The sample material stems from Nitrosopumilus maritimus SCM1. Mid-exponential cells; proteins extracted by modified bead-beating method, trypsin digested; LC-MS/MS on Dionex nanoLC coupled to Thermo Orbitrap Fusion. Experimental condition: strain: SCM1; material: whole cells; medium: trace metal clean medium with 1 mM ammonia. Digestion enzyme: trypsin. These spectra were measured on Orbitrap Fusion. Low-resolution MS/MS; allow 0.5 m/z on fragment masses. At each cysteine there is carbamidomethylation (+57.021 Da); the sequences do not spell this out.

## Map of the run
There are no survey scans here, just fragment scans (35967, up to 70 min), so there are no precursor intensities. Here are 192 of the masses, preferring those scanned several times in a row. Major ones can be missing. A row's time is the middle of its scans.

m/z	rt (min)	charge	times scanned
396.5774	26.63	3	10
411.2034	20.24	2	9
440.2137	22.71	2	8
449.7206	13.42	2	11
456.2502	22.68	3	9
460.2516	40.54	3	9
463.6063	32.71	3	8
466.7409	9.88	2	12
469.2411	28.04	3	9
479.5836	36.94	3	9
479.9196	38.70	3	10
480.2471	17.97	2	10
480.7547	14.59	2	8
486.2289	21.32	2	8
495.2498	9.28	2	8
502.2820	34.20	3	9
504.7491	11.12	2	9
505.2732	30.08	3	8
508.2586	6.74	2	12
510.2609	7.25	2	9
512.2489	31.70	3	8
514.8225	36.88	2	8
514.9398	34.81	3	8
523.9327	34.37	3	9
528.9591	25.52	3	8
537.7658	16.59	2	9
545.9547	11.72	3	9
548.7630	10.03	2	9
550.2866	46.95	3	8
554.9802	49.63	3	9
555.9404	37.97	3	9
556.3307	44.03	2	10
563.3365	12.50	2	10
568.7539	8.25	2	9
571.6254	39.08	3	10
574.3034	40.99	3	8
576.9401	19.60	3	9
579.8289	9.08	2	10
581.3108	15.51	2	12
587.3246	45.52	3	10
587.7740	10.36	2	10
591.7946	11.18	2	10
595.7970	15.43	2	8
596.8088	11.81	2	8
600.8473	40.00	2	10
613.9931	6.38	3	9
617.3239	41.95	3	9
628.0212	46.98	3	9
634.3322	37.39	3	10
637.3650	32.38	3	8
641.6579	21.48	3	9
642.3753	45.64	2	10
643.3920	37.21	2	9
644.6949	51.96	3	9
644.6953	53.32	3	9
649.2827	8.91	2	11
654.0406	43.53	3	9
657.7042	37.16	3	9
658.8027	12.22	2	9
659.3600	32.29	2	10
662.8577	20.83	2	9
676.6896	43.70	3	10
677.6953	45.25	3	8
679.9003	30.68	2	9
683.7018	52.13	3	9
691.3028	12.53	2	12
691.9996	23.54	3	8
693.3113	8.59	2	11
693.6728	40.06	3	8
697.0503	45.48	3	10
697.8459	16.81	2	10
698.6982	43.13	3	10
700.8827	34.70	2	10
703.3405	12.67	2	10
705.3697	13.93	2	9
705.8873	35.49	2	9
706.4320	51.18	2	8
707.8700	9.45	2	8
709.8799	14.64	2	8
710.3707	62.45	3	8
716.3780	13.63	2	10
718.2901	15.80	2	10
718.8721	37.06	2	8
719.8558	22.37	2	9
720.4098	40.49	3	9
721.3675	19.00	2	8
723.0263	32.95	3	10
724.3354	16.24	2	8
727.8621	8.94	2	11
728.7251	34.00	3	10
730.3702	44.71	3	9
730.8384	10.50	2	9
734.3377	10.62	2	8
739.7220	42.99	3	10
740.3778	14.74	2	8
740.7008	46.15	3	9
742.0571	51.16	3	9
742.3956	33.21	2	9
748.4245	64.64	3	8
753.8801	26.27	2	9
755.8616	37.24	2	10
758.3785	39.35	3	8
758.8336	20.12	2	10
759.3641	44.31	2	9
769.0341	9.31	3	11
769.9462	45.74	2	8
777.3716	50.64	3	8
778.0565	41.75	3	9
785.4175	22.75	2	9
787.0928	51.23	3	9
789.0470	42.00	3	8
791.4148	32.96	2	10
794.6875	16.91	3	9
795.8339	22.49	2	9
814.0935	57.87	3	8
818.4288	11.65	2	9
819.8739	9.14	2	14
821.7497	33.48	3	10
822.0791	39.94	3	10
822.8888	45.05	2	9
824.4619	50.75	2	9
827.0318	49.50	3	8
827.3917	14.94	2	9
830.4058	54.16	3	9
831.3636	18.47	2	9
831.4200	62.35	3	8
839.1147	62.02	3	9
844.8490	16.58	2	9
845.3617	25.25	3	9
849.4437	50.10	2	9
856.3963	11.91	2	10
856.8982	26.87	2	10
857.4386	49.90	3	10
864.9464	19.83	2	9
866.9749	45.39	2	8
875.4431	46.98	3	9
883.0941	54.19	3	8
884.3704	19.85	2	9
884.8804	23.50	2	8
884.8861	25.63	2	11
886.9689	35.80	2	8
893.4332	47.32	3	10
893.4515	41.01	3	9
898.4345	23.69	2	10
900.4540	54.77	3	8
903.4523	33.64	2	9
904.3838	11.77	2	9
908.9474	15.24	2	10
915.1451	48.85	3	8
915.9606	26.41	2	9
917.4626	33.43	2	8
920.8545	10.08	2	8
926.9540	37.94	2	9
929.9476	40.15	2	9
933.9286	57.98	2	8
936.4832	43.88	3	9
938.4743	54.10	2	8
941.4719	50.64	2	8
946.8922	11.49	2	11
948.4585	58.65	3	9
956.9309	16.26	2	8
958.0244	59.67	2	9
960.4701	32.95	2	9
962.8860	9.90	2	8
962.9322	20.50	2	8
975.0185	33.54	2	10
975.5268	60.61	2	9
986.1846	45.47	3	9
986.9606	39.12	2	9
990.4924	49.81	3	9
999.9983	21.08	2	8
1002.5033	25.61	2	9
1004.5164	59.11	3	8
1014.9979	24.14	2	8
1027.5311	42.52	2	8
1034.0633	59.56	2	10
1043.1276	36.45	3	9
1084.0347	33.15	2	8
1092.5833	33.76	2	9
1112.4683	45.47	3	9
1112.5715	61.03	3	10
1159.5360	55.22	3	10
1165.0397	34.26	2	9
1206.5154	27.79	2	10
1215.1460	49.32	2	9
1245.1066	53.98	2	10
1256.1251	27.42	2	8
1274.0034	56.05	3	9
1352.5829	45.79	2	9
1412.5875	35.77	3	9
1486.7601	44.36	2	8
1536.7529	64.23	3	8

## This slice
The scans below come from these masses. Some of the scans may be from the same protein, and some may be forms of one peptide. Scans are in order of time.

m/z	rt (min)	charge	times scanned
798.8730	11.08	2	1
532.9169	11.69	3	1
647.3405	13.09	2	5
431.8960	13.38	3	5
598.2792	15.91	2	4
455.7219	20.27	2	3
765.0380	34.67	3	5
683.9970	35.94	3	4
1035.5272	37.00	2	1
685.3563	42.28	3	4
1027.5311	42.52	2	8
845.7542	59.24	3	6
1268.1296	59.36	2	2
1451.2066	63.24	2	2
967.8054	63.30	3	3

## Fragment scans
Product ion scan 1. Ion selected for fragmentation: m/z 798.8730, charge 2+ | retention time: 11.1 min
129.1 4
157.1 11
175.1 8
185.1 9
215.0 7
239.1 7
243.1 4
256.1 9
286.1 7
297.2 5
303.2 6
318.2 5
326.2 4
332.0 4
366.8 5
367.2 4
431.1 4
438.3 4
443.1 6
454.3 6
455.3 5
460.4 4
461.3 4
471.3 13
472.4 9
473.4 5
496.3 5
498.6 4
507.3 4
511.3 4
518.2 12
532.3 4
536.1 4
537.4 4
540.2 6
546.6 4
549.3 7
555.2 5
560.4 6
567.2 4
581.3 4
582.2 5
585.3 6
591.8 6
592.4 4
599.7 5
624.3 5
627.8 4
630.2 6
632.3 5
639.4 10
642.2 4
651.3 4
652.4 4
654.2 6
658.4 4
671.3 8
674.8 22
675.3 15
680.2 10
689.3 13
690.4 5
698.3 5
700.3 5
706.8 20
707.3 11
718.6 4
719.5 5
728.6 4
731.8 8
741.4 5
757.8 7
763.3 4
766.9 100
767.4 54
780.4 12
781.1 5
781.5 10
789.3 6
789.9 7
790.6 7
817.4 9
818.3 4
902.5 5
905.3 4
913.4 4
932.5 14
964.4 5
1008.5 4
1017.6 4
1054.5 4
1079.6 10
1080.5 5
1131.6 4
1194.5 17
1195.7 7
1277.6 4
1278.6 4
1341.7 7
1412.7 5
Call: ALAM(ox)DFDKEEQQR
Match confidence: confident, 99%
From: Elongation factor 2 (fusA, A9A4F5)
Assigned peaks: 175.1 (y1); 303.2 (y2); 560.4 (y4); 689.3 (y5); 817.4 (y6); 932.5 (y7); 1079.6 (y8); 540.2 (y8++); 1194.5 (y9); 706.8 (y11++); 185.1 (b2); 256.1 (b3); 518.2 (b5); 780.4 (b7); 1277.6 (b11-NH3); 157.1 (a2 or y1-H2O); 671.3 (y5-H2O or y10++); 690.4 (y5 iso1); 818.3 (y6 iso1); 1080.5 (y8 iso1); 1195.7 (y9 iso1); 1278.6 (b11-NH3 iso1)

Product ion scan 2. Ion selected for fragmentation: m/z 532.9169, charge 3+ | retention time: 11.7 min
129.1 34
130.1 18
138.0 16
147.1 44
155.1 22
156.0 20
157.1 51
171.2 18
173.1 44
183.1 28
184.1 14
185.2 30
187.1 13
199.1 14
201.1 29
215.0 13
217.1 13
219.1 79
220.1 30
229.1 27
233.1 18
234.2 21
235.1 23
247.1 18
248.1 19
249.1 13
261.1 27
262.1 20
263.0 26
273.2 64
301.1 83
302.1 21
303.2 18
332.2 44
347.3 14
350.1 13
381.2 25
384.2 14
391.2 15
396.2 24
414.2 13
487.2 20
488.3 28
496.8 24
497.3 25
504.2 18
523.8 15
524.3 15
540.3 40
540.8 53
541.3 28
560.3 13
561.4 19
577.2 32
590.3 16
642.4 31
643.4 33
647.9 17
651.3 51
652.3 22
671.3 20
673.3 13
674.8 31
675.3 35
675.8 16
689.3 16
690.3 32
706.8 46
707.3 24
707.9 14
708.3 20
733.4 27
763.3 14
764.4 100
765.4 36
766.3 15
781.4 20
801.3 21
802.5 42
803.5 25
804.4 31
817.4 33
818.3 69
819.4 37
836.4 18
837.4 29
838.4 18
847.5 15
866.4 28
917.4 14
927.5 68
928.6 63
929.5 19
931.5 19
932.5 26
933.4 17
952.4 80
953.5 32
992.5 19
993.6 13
The same neutral mass as scan 1, at another charge. Recurring here: that scan's b2, y4, y5, y6, y7, y8++ and y11++.
Call: ALAM(ox)DFDKEEQQR
Match confidence: fairly confident, 90%
From: Elongation factor 2 (fusA, A9A4F5)
Assigned peaks: 560.3 (y4); 689.3 (y5); 817.4 (y6); 932.5 (y7); 540.3 (y8++); 706.8 (y11++); 763.3 (y12++); 185.2 (b2); 647.9 (b11++); 157.1 (a2 or y1-H2O); 671.3 (y10++ or y5-H2O); 933.4 (y7 iso1)

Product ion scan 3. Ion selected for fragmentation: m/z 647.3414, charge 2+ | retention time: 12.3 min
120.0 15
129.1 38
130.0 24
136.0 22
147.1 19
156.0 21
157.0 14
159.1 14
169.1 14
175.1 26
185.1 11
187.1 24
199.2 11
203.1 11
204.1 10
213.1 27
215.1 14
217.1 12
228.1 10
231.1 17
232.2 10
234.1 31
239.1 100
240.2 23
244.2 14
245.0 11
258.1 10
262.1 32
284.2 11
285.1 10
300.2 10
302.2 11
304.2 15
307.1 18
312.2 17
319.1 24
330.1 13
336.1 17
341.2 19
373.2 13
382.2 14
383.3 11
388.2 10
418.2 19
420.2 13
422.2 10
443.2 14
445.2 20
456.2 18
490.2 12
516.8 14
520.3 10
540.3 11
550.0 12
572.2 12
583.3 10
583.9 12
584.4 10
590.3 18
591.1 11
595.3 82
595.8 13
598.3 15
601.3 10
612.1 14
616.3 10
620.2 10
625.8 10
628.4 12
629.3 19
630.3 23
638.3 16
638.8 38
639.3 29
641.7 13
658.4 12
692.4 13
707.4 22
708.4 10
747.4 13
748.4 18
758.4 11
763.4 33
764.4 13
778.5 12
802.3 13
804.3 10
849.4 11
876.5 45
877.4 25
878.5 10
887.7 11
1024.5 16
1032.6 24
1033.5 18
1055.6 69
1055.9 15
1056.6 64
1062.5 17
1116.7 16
Call: NFGVIAHVDHGK
Match confidence: confident, 99%
From: Elongation factor 2 (fusA, A9A4F5)
Assigned peaks: 147.1 (y1); 341.2 (y3); 456.2 (y4); 692.4 (y6); 763.4 (y7); 876.5 (y8); 1032.6 (y10); 262.1 (b2); 319.1 (b3); 418.2 (b4); 129.1 (y1-H2O); 187.1 (y2-NH3); 244.2 (b2-H2O); 302.2 (b3-NH3); 234.1 (a2); 638.3 (p-H2O++); 120.0 (F immonium); 764.4 (y7 iso1); 877.4 (y8 iso1); 1033.5 (y10 iso1)

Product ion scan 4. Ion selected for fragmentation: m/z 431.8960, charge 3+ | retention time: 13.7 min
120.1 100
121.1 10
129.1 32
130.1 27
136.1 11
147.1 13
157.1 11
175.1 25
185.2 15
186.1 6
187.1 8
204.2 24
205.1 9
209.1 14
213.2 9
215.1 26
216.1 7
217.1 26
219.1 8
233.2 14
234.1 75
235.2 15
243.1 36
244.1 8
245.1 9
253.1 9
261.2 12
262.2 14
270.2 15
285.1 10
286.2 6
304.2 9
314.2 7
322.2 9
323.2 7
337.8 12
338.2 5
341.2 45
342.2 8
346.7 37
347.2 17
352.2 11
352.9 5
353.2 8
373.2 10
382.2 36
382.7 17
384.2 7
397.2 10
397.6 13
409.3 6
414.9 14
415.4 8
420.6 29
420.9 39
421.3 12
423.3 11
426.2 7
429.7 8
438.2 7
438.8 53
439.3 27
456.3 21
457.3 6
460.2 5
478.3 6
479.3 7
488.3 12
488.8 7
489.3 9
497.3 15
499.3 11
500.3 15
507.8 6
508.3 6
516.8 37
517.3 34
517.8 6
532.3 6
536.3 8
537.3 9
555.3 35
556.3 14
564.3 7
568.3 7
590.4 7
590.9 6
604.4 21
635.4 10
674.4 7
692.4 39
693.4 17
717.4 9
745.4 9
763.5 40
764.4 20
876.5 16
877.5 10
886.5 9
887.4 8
The same neutral mass as scan 3, at another charge. The peaks in common include that scan's b2, y1, y3, y4, y6, y7 and y8.
Call: NFGVIAHVDHGK
Match confidence: confident, 99%
From: Elongation factor 2 (fusA, A9A4F5)
Assigned peaks: 147.1 (y1); 204.2 (y2); 341.2 (y3); 456.3 (y4); 555.3 (y5); 692.4 (y6); 346.7 (y6++); 763.5 (y7); 382.2 (y7++); 876.5 (y8); 438.8 (y8++); 488.3 (y9++); 516.8 (y10++); 590.4 (y11++); 262.2 (b2); 129.1 (y1-H2O); 187.1 (y2-NH3); 438.2 (y4-H2O); 479.3 (y9-H2O++); 507.8 (y10-H2O++); 245.1 (b2-NH3); 234.1 (a2); 120.1 (F immonium); 457.3 (y4 iso1); 556.3 (y5 iso1); 693.4 (y6 iso1); 764.4 (y7 iso1); 877.5 (y8 iso1)

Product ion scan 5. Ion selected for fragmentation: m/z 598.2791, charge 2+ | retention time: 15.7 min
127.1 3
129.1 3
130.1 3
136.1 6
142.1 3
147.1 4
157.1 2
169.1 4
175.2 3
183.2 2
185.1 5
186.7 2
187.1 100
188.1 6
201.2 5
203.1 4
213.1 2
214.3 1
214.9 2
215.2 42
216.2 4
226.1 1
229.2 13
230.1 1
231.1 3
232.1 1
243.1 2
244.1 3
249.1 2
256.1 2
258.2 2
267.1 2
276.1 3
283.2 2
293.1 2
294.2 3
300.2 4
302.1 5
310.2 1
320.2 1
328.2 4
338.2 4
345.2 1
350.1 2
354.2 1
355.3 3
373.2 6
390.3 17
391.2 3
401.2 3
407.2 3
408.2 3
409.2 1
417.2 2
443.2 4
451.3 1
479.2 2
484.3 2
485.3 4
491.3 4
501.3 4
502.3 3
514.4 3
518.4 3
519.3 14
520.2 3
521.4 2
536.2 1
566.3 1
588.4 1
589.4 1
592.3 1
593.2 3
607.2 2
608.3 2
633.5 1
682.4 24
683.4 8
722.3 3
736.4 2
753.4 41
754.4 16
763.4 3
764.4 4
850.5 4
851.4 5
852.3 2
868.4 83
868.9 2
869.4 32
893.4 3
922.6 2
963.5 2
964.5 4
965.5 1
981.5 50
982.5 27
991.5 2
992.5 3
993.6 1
Call: DVIDAYENEK
Match confidence: confident, 99%
From: Elongation factor 2 (fusA, A9A4F5)
Assigned peaks: 147.1 (y1); 276.1 (y2); 390.3 (y3); 519.3 (y4); 682.4 (y5); 753.4 (y6); 868.4 (y7); 981.5 (y8); 491.3 (y8++); 215.2 (b2); 328.2 (b3); 443.2 (b4); 514.4 (b5); 129.1 (y1-H2O); 130.1 (y1-NH3); 258.2 (y2-H2O); 373.2 (y3-NH3); 501.3 (y4-H2O); 850.5 (y7-H2O); 851.4 (y7-NH3); 964.5 (y8-NH3); 187.1 (a2); 300.2 (a3); 136.1 (Y immonium); 391.2 (y3 iso1); 520.2 (y4 iso1); 683.4 (y5 iso1); 754.4 (y6 iso1); 852.3 (y7-NH3 iso1); 965.5 (y8-NH3 iso1); 982.5 (y8 iso1)

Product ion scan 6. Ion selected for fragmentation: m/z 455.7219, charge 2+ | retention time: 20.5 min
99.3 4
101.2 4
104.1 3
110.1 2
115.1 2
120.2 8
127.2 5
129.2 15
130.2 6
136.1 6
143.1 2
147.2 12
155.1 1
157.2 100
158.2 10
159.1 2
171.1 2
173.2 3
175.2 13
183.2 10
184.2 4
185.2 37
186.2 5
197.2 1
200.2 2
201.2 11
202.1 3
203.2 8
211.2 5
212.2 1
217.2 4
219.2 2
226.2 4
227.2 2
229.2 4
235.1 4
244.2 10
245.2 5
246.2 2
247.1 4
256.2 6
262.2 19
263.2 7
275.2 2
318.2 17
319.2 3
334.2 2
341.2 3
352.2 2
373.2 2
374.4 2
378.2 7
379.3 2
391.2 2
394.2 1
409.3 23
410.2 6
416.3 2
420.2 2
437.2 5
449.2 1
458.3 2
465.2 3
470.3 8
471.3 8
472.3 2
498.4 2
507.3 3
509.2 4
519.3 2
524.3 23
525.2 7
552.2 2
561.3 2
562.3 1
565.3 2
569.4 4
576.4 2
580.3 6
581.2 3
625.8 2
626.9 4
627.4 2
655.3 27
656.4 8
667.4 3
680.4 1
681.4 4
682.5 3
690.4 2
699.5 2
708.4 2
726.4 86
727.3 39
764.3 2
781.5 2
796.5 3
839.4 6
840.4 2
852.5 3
Call: ALAMDFDK
Match confidence: confident, 99%
From: Elongation factor 2 (fusA, A9A4F5)
Assigned peaks: 147.2 (y1); 262.2 (y2); 409.3 (y3); 524.3 (y4); 655.3 (y5); 726.4 (y6); 839.4 (y7); 185.2 (b2); 256.2 (b3); 129.2 (y1-H2O); 244.2 (y2-H2O); 391.2 (y3-H2O); 507.3 (y4-NH3); 157.2 (a2); 104.1 (M immonium); 120.2 (F immonium); 410.2 (y3 iso1); 525.2 (y4 iso1); 656.4 (y5 iso1); 727.3 (y6 iso1); 840.4 (y7 iso1)

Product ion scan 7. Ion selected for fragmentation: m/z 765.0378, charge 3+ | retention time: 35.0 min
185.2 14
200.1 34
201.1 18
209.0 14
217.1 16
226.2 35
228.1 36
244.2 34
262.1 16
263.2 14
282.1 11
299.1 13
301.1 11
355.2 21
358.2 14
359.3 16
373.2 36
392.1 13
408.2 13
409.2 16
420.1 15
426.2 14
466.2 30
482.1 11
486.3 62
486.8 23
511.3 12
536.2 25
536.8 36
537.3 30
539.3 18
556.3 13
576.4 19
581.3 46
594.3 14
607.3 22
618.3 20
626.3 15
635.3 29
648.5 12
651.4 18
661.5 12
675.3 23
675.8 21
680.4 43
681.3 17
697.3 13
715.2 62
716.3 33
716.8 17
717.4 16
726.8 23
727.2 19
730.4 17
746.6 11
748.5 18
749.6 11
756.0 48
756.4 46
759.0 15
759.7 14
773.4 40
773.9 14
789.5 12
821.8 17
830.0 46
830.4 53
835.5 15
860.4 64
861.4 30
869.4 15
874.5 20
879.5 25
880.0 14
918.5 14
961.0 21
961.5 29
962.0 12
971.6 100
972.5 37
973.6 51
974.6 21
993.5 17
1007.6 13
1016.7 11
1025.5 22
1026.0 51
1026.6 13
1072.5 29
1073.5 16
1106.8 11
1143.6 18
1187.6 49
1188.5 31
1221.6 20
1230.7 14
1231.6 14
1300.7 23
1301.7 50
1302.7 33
Call: DKEYVINMIDTPGHVDFSGR
Match confidence: confident, 99%
From: Elongation factor 2 (fusA, A9A4F5)
Assigned peaks: 466.2 (y4); 581.3 (y5); 680.4 (y6); 409.2 (y7++); 874.5 (y8); 971.6 (y9); 486.3 (y9++); 1072.5 (y10); 536.8 (y10++); 1187.6 (y11); 594.3 (y11++); 1300.7 (y12); 773.4 (y14++); 830.0 (y15++); 879.5 (y16++); 961.0 (y17++); 1026.0 (y18++); 244.2 (b2); 373.2 (b3); 536.2 (b4); 635.3 (b5); 748.5 (b6); 993.5 (b8); 1221.6 (b10); 226.2 (b2-H2O); 355.2 (b3-H2O); 618.3 (b5-NH3); 681.3 (y6 iso1); 749.6 (b6 iso1); 972.5 (y9 iso1); 1073.5 (y10 iso1); 1188.5 (y11 iso1)

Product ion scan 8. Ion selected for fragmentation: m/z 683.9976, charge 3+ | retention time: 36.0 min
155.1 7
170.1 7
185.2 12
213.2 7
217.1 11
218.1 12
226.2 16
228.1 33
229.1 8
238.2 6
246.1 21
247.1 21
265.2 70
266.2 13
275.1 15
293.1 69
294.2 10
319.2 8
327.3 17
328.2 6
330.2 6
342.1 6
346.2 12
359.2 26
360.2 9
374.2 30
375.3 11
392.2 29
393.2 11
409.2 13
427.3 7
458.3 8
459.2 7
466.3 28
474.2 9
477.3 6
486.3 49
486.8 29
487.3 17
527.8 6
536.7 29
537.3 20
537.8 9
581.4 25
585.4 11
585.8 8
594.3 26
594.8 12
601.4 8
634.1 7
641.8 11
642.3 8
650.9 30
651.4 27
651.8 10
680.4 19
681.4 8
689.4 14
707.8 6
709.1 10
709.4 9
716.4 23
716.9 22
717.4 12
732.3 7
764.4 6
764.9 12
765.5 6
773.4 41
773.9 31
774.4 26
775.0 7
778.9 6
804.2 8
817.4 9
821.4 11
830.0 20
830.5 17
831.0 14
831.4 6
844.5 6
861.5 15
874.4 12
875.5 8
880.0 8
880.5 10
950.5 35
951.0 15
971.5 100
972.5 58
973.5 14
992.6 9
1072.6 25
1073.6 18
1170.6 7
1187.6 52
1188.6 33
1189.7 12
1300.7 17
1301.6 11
Against scan 7, the neutral mass is about 243.12 Da lighter. Shared peaks include scan 7's y9++, y10, y10++, y11, y11++, y12, y14++ and y15++. Moved by the same mass: that scan's b4 to 293.1 (b2 here), b5 to 392.2 (b3 here).
Call: EYVINMIDTPGHVDFSGR
Match confidence: confident, 99%
From: Elongation factor 2 (fusA, A9A4F5)
Assigned peaks: 319.2 (y3); 466.3 (y4); 581.4 (y5); 680.4 (y6); 817.4 (y7); 409.2 (y7++); 874.4 (y8); 971.5 (y9); 486.3 (y9++); 1072.6 (y10); 536.7 (y10++); 1187.6 (y11); 594.3 (y11++); 1300.7 (y12); 650.9 (y12++); 716.4 (y13++); 773.4 (y14++); 830.0 (y15++); 293.1 (b2); 392.2 (b3); 527.8 (y10-H2O++); 1170.6 (y11-NH3); 764.4 (y14-H2O++); 275.1 (b2-H2O); 374.2 (b3-H2O); 601.4 (b5-H2O); 732.3 (b6-H2O); 265.2 (a2); 950.5 (a8); 375.3 (b3-H2O iso1); 681.4 (y6 iso1); 972.5 (y9 iso1); 1073.6 (y10 iso1); 1188.6 (y11 iso1); 1301.6 (y12 iso1)

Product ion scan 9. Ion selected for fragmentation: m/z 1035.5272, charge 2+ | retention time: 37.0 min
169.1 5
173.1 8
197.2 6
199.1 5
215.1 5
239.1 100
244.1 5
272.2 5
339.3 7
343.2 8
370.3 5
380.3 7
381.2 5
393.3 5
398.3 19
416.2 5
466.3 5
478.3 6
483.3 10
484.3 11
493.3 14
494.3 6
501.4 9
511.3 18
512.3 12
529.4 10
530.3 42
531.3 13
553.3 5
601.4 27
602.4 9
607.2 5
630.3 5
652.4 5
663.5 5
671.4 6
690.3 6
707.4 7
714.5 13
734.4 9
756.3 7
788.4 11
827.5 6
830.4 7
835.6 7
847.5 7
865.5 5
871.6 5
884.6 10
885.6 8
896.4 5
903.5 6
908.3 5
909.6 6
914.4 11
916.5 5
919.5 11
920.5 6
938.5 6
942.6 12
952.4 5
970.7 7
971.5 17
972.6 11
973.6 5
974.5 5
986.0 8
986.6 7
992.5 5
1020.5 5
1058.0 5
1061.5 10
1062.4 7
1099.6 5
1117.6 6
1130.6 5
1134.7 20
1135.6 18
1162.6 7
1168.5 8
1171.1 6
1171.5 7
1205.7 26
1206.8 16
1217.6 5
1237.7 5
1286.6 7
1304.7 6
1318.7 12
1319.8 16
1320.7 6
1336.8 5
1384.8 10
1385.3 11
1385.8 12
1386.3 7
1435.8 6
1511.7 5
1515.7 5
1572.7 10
Call: TTM(ox)SDSLLAYSGIIAPSAAGK
Match confidence: fairly confident, 90%
From: Elongation factor 2 (fusA, A9A4F5)
Assigned peaks: 530.3 (y6); 601.4 (y7); 714.5 (y8); 827.5 (y9); 884.6 (y10); 971.5 (y11); 1134.7 (y12); 1205.7 (y13); 1318.7 (y14); 865.5 (b8); 1099.6 (b10); 416.2 (y5-NH3); 1117.6 (y12-NH3); 734.4 (b7-H2O); 847.5 (b8-H2O); 919.5 (b9-NH3); 1168.5 (b11-H2O); 531.3 (y6 iso1); 602.4 (y7 iso1); 920.5 (b9-NH3 iso1); 972.6 (y11 iso1); 1135.6 (y12 iso1); 1206.8 (y13 iso1)

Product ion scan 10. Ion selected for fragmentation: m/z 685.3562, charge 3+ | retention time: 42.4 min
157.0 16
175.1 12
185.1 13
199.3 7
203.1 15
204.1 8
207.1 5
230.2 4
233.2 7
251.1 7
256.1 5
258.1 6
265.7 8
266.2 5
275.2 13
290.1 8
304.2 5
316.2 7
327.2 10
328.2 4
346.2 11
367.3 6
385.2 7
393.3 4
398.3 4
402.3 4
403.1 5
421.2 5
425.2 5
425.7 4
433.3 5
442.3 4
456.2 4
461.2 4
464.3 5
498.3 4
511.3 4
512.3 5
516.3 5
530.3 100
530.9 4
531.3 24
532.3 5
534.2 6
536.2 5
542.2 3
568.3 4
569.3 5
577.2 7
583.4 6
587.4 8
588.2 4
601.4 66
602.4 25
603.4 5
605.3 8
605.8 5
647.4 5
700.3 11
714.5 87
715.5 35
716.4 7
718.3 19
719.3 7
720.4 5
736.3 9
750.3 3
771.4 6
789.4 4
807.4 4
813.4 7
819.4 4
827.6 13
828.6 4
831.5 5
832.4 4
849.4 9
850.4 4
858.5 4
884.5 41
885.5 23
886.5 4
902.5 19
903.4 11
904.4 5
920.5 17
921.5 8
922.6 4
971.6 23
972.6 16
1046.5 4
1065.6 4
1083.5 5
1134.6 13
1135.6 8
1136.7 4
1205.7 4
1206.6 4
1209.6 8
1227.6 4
Compared with scan 9, this peptide measures about 15.99 Da lighter. The peaks in common include scan 9's y6, y7, y8, y9, y10, y11, y12 and y13. Moved by the same mass: that scan's b8 to 849.4, b10 to 1083.5.
Call: TTMSDSLLAYSGIIAPSAAGK
Match confidence: confident, 99%
From: Elongation factor 2 (fusA, A9A4F5)
Assigned peaks: 275.2 (y3); 346.2 (y4); 433.3 (y5); 530.3 (y6); 265.7 (y6++); 601.4 (y7); 714.5 (y8); 827.6 (y9); 884.5 (y10); 971.6 (y11); 1134.6 (y12); 1205.7 (y13); 203.1 (b2); 421.2 (b4); 536.2 (b5); 736.3 (b7); 849.4 (b8); 920.5 (b9); 1083.5 (b10); 542.2 (b10++); 1227.6 (b12); 512.3 (y6-H2O); 583.4 (y7-H2O); 185.1 (b2-H2O); 718.3 (b7-H2O); 902.5 (b9-H2O); 1209.6 (b12-H2O); 175.1 (a2); 605.3 (b12-H2O++ or b6-H2O); 602.4 (y7 iso1); 715.5 (y8 iso1); 719.3 (b7-H2O iso1); 828.6 (y9 iso1); 850.4 (b8 iso1); 885.5 (y10 iso1); 903.4 (b9-H2O iso1); 921.5 (b9 iso1); 972.6 (y11 iso1); 1135.6 (y12 iso1)

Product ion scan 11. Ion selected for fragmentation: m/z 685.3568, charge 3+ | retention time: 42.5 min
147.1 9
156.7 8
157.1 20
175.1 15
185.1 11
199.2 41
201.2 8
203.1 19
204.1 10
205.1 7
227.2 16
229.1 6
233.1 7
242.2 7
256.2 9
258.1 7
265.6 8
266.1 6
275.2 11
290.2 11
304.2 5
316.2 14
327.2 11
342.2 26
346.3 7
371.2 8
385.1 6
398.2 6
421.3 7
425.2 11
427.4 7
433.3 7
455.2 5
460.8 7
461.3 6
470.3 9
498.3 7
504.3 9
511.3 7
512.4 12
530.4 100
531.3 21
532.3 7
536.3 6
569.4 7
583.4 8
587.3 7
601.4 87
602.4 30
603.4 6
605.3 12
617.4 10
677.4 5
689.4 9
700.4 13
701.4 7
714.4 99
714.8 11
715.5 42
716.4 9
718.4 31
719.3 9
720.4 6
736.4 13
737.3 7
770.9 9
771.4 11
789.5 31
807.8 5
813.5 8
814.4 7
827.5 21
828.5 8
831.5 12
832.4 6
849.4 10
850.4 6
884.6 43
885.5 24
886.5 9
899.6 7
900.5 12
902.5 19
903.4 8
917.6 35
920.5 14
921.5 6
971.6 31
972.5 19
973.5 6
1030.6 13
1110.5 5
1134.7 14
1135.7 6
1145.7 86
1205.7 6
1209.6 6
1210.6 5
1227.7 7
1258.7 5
The same precursor as scan 10 and at about the same time. Recurring here: scan 10's y6, y7, y8, y9, y10, y11, y12 and y13.
Call: TTMSDSLLAYSGIIAPSAAGK
Match confidence: confident, 99%
From: Elongation factor 2 (fusA, A9A4F5)
Assigned peaks: 147.1 (y1); 204.1 (y2); 275.2 (y3); 346.3 (y4); 433.3 (y5); 530.4 (y6); 601.4 (y7); 714.4 (y8); 827.5 (y9); 884.6 (y10); 971.6 (y11); 1134.7 (y12); 1205.7 (y13); 203.1 (b2); 421.3 (b4); 536.3 (b5); 736.4 (b7); 849.4 (b8); 920.5 (b9); 1227.7 (b12); 258.1 (y3-NH3); 512.4 (y6-H2O); 583.4 (y7-H2O); 185.1 (b2-H2O); 316.2 (b3-H2O); 831.5 (b8-H2O); 902.5 (b9-H2O); 1209.6 (b12-H2O); 175.1 (a2); 605.3 (b6-H2O or b12-H2O++); 718.4 (b7-H2O or b14-H2O++); 531.3 (y6 iso1); 602.4 (y7 iso1); 737.3 (b7 iso1); 828.5 (y9 iso1); 832.4 (b8-H2O iso1); 850.4 (b8 iso1); 885.5 (y10 iso1); 903.4 (b9-H2O iso1); 921.5 (b9 iso1); 972.5 (y11 iso1); 1135.7 (y12 iso1); 1210.6 (b12-H2O iso1)

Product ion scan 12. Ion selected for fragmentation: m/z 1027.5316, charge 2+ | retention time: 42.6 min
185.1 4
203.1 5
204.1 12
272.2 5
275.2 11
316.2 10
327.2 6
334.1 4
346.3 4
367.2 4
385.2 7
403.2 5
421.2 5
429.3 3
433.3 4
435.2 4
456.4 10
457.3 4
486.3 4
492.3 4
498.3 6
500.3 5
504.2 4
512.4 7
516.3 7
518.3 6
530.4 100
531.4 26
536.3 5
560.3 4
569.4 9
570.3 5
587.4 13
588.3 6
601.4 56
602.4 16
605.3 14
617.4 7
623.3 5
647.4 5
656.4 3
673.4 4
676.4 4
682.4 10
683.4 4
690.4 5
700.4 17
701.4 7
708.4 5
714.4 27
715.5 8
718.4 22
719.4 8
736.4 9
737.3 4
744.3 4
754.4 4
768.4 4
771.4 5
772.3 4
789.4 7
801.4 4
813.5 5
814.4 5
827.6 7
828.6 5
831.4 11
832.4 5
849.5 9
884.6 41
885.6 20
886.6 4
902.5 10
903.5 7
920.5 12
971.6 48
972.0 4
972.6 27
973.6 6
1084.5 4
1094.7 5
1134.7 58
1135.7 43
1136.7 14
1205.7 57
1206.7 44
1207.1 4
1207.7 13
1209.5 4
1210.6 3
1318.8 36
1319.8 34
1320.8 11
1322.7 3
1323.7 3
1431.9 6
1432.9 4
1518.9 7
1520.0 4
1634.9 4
Same neutral mass as scan 11, at another charge and at about the same time. Shared peaks include scan 11's y6, y7, y8, y9, y10, y11, y12 and y13.
Call: TTMSDSLLAYSGIIAPSAAGK
Match confidence: confident, 99%
From: Elongation factor 2 (fusA, A9A4F5)
Assigned peaks: 204.1 (y2); 275.2 (y3); 346.3 (y4); 433.3 (y5); 530.4 (y6); 601.4 (y7); 714.4 (y8); 827.6 (y9); 884.6 (y10); 971.6 (y11); 1134.7 (y12); 1205.7 (y13); 1318.8 (y14); 1431.9 (y15); 1518.9 (y16); 203.1 (b2); 334.1 (b3); 421.2 (b4); 536.3 (b5); 623.3 (b6); 736.4 (b7); 849.5 (b8); 920.5 (b9); 512.4 (y6-H2O); 185.1 (b2-H2O); 316.2 (b3-H2O); 403.2 (b4-H2O); 518.3 (b5-H2O); 605.3 (b6-H2O); 718.4 (b7-H2O); 831.4 (b8-H2O); 902.5 (b9-H2O); 1209.5 (b12-H2O); 1322.7 (b13-H2O); 708.4 (a7); 531.4 (y6 iso1); 602.4 (y7 iso1); 715.5 (y8 iso1); 737.3 (b7 iso1); 828.6 (y9 iso1); 885.6 (y10 iso1); 903.5 (b9-H2O iso1); 1135.7 (y12 iso1); 1206.7 (y13 iso1); 1210.6 (b12-H2O iso1); 1319.8 (y14 iso1); 1432.9 (y15 iso1); 1520.0 (y16 iso1)

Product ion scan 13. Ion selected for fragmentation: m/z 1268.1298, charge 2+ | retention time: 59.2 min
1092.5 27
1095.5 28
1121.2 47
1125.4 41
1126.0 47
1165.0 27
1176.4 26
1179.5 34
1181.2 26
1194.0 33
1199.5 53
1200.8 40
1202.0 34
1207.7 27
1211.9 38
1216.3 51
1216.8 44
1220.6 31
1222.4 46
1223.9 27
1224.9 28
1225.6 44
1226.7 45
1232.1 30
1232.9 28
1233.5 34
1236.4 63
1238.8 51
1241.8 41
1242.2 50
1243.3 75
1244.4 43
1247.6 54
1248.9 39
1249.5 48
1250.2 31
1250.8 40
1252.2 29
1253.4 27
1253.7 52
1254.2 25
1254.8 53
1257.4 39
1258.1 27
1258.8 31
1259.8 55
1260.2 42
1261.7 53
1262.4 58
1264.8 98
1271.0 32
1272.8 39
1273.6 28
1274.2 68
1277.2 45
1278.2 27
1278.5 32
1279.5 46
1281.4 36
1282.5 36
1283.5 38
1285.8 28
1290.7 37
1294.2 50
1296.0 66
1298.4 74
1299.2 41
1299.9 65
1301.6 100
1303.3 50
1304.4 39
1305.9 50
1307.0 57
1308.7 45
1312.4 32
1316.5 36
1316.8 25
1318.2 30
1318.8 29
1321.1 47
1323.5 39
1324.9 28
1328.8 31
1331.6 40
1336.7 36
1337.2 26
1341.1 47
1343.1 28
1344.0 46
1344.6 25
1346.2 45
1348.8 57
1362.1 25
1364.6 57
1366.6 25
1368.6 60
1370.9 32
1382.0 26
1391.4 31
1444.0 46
Call: AIDGAVVVCDAVEGIMTQTETVTR
Match confidence: tentative, 60%
From: Elongation factor 2 (fusA, A9A4F5), if the peptide is right
Assigned peaks: 1179.5 (y10)

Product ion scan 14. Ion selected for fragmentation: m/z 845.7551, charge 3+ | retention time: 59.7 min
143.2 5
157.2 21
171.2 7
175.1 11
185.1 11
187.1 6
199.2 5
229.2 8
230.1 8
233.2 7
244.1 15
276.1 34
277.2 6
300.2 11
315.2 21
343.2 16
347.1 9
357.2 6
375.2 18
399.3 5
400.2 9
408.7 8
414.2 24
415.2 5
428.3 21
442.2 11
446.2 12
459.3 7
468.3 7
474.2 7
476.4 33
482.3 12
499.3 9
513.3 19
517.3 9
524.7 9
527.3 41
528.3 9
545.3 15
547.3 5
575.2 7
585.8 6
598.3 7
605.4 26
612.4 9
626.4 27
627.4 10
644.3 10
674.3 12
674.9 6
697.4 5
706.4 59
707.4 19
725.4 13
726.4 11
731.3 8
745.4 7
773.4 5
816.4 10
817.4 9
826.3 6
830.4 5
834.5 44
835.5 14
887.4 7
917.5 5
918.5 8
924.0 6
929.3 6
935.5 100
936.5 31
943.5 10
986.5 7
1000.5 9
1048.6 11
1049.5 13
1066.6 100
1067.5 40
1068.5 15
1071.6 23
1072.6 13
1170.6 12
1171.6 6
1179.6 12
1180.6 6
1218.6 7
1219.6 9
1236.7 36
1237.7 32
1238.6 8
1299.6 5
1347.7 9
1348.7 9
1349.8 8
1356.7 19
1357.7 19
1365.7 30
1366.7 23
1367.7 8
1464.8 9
Call: AIDGAVVVCDAVEGIMTQTETVTR
Match confidence: confident, 99%
From: Elongation factor 2 (fusA, A9A4F5)
Assigned peaks: 175.1 (y1); 276.1 (y2); 375.2 (y3); 476.4 (y4); 605.4 (y5); 706.4 (y6); 834.5 (y7); 935.5 (y8); 468.3 (y8++); 1066.6 (y9); 1179.6 (y10); 1236.7 (y11); 1365.7 (y12); 1464.8 (y13); 185.1 (b2); 300.2 (b3); 357.2 (b4); 428.3 (b5); 527.3 (b6); 626.4 (b7); 725.4 (b8); 1000.5 (b10); 1071.6 (b11); 1170.6 (b12); 585.8 (b12++); 1299.6 (b13); 1356.7 (b14); 459.3 (y4-NH3); 816.4 (y7-H2O); 917.5 (y8-H2O); 918.5 (y8-NH3); 1048.6 (y9-H2O); 1049.5 (y9-NH3); 1218.6 (y11-H2O); 1219.6 (y11-NH3); 1347.7 (y12-H2O); 1348.7 (y12-NH3); 499.3 (a6); 157.2 (a2 or y1-H2O); 528.3 (b6 iso1); 627.4 (b7 iso1); 835.5 (y7 iso1); 936.5 (y8 iso1); 1067.5 (y9 iso1); 1072.6 (b11 iso1); 1171.6 (b12 iso1); 1180.6 (y10 iso1); 1237.7 (y11 iso1); 1349.8 (y12-NH3 iso1); 1357.7 (b14 iso1); 1366.7 (y12 iso1)

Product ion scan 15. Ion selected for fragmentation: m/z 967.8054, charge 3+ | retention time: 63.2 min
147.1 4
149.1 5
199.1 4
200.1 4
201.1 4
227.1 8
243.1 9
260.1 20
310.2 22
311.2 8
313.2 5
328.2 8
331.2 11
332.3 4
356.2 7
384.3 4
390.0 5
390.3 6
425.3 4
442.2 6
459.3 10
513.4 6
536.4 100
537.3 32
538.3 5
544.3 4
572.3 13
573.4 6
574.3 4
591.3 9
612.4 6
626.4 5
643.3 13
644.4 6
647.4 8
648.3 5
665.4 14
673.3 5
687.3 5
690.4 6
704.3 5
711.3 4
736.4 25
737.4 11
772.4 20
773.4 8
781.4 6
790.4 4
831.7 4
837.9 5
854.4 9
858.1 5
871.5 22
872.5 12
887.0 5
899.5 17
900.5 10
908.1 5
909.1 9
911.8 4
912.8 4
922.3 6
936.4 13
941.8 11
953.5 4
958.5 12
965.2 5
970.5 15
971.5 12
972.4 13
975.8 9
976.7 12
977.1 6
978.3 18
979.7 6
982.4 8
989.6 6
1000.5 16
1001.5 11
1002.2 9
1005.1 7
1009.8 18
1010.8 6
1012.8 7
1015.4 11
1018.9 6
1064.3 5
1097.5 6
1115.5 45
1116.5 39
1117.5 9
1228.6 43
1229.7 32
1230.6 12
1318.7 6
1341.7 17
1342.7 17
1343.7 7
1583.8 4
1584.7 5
Call: MQAQLAEVVSNFNQLIDTYAEPEYK
Match confidence: confident, 99%
From: Elongation factor 2 (fusA, A9A4F5)
Assigned peaks: 147.1 (y1); 310.2 (y2); 536.4 (y4); 665.4 (y5); 736.4 (y6); 899.5 (y7); 1000.5 (y8); 1115.5 (y9); 1228.6 (y10); 1341.7 (y11); 1583.8 (y13); 260.1 (b2); 331.2 (b3); 459.3 (b4); 572.3 (b5); 643.3 (b6); 772.4 (b7); 871.5 (b8); 970.5 (b9); 1318.7 (b12); 1002.2 (b18++); 647.4 (y5-H2O); 982.4 (y8-H2O); 1097.5 (y9-H2O); 243.1 (b2-NH3); 313.2 (b3-H2O); 442.2 (b4-NH3); 626.4 (b6-NH3); 854.4 (b8-NH3); 544.3 (a5); 537.3 (y4 iso1); 573.4 (b5 iso1); 644.4 (b6 iso1); 737.4 (y6 iso1); 773.4 (b7 iso1); 872.5 (b8 iso1); 900.5 (y7 iso1); 971.5 (b9 iso1); 1001.5 (y8 iso1); 1116.5 (y9 iso1); 1229.7 (y10 iso1); 1342.7 (y11 iso1); 1584.7 (y13 iso1)

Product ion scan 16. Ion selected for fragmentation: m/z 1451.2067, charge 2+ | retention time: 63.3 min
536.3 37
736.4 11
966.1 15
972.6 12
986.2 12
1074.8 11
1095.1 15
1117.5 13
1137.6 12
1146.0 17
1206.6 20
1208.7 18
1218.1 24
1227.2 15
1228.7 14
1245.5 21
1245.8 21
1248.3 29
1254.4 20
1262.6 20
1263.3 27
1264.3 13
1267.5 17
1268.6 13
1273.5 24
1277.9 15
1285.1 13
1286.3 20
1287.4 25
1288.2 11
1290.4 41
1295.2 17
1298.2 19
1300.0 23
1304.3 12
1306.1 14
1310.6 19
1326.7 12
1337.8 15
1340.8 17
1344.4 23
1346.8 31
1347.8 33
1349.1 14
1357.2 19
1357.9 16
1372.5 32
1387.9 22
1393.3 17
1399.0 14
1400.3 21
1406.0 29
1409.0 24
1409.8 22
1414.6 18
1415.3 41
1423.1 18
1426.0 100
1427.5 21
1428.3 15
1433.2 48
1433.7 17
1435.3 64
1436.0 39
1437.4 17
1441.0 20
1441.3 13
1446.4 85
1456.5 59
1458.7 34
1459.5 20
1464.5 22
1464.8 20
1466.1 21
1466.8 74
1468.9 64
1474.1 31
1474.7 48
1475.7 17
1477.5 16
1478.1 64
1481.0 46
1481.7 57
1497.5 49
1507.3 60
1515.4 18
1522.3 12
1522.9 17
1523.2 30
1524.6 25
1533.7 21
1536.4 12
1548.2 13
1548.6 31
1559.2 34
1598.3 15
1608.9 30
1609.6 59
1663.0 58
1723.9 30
The same neutral mass as scan 15, at another charge and at about the same time. Shared peaks include that scan's y4, y6 and y10.
Call: MQAQLAEVVSNFNQLIDTYAEPEYK
Match confidence: tentative, 60%
Lower-ranked matches: GDTIDITPAYSEDLVRISMFGDEVEK selected as M+1 - doubtful, 5%
From: Elongation factor 2 (fusA, A9A4F5), if the peptide is right
Assigned peaks, assuming the first: 536.3 (y4); 736.4 (y6); 1228.7 (y10); 1286.3 (y22++)

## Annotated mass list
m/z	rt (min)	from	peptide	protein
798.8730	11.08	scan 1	ALAM(ox)DFDKEEQQR	fusA
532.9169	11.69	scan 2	ALAM(ox)DFDKEEQQR	fusA
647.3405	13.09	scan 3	NFGVIAHVDHGK	fusA
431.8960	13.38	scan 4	NFGVIAHVDHGK	fusA
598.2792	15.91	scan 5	DVIDAYENEK	fusA
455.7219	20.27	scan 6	ALAMDFDK	fusA
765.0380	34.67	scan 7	DKEYVINMIDTPGHVDFSGR	fusA
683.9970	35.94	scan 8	EYVINMIDTPGHVDFSGR	fusA
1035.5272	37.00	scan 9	TTM(ox)SDSLLAYSGIIAPSAAGK	fusA
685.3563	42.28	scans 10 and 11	TTMSDSLLAYSGIIAPSAAGK	fusA
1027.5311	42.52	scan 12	TTMSDSLLAYSGIIAPSAAGK	fusA
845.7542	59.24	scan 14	AIDGAVVVCDAVEGIMTQTETVTR	fusA
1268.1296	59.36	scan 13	AIDGAVVVCDAVEGIMTQTETVTR (uncertain)	fusA, if the peptide is right
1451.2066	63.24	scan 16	MQAQLAEVVSNFNQLIDTYAEPEYK (uncertain)	fusA, if the peptide is right
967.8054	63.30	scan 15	MQAQLAEVVSNFNQLIDTYAEPEYK	fusA

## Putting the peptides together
- Scans 1, 2, 3, 4, 5, 6, 7, 8, 9, 10, 11, 12, 14 and 15: 9 peptides of Elongation factor 2 (fusA, A9A4F5). These scans cover residues 22-67, 84-103, 110-133, 163-187 and 224-233 of its 730 residues. Scans 13 and 16 may belong here too.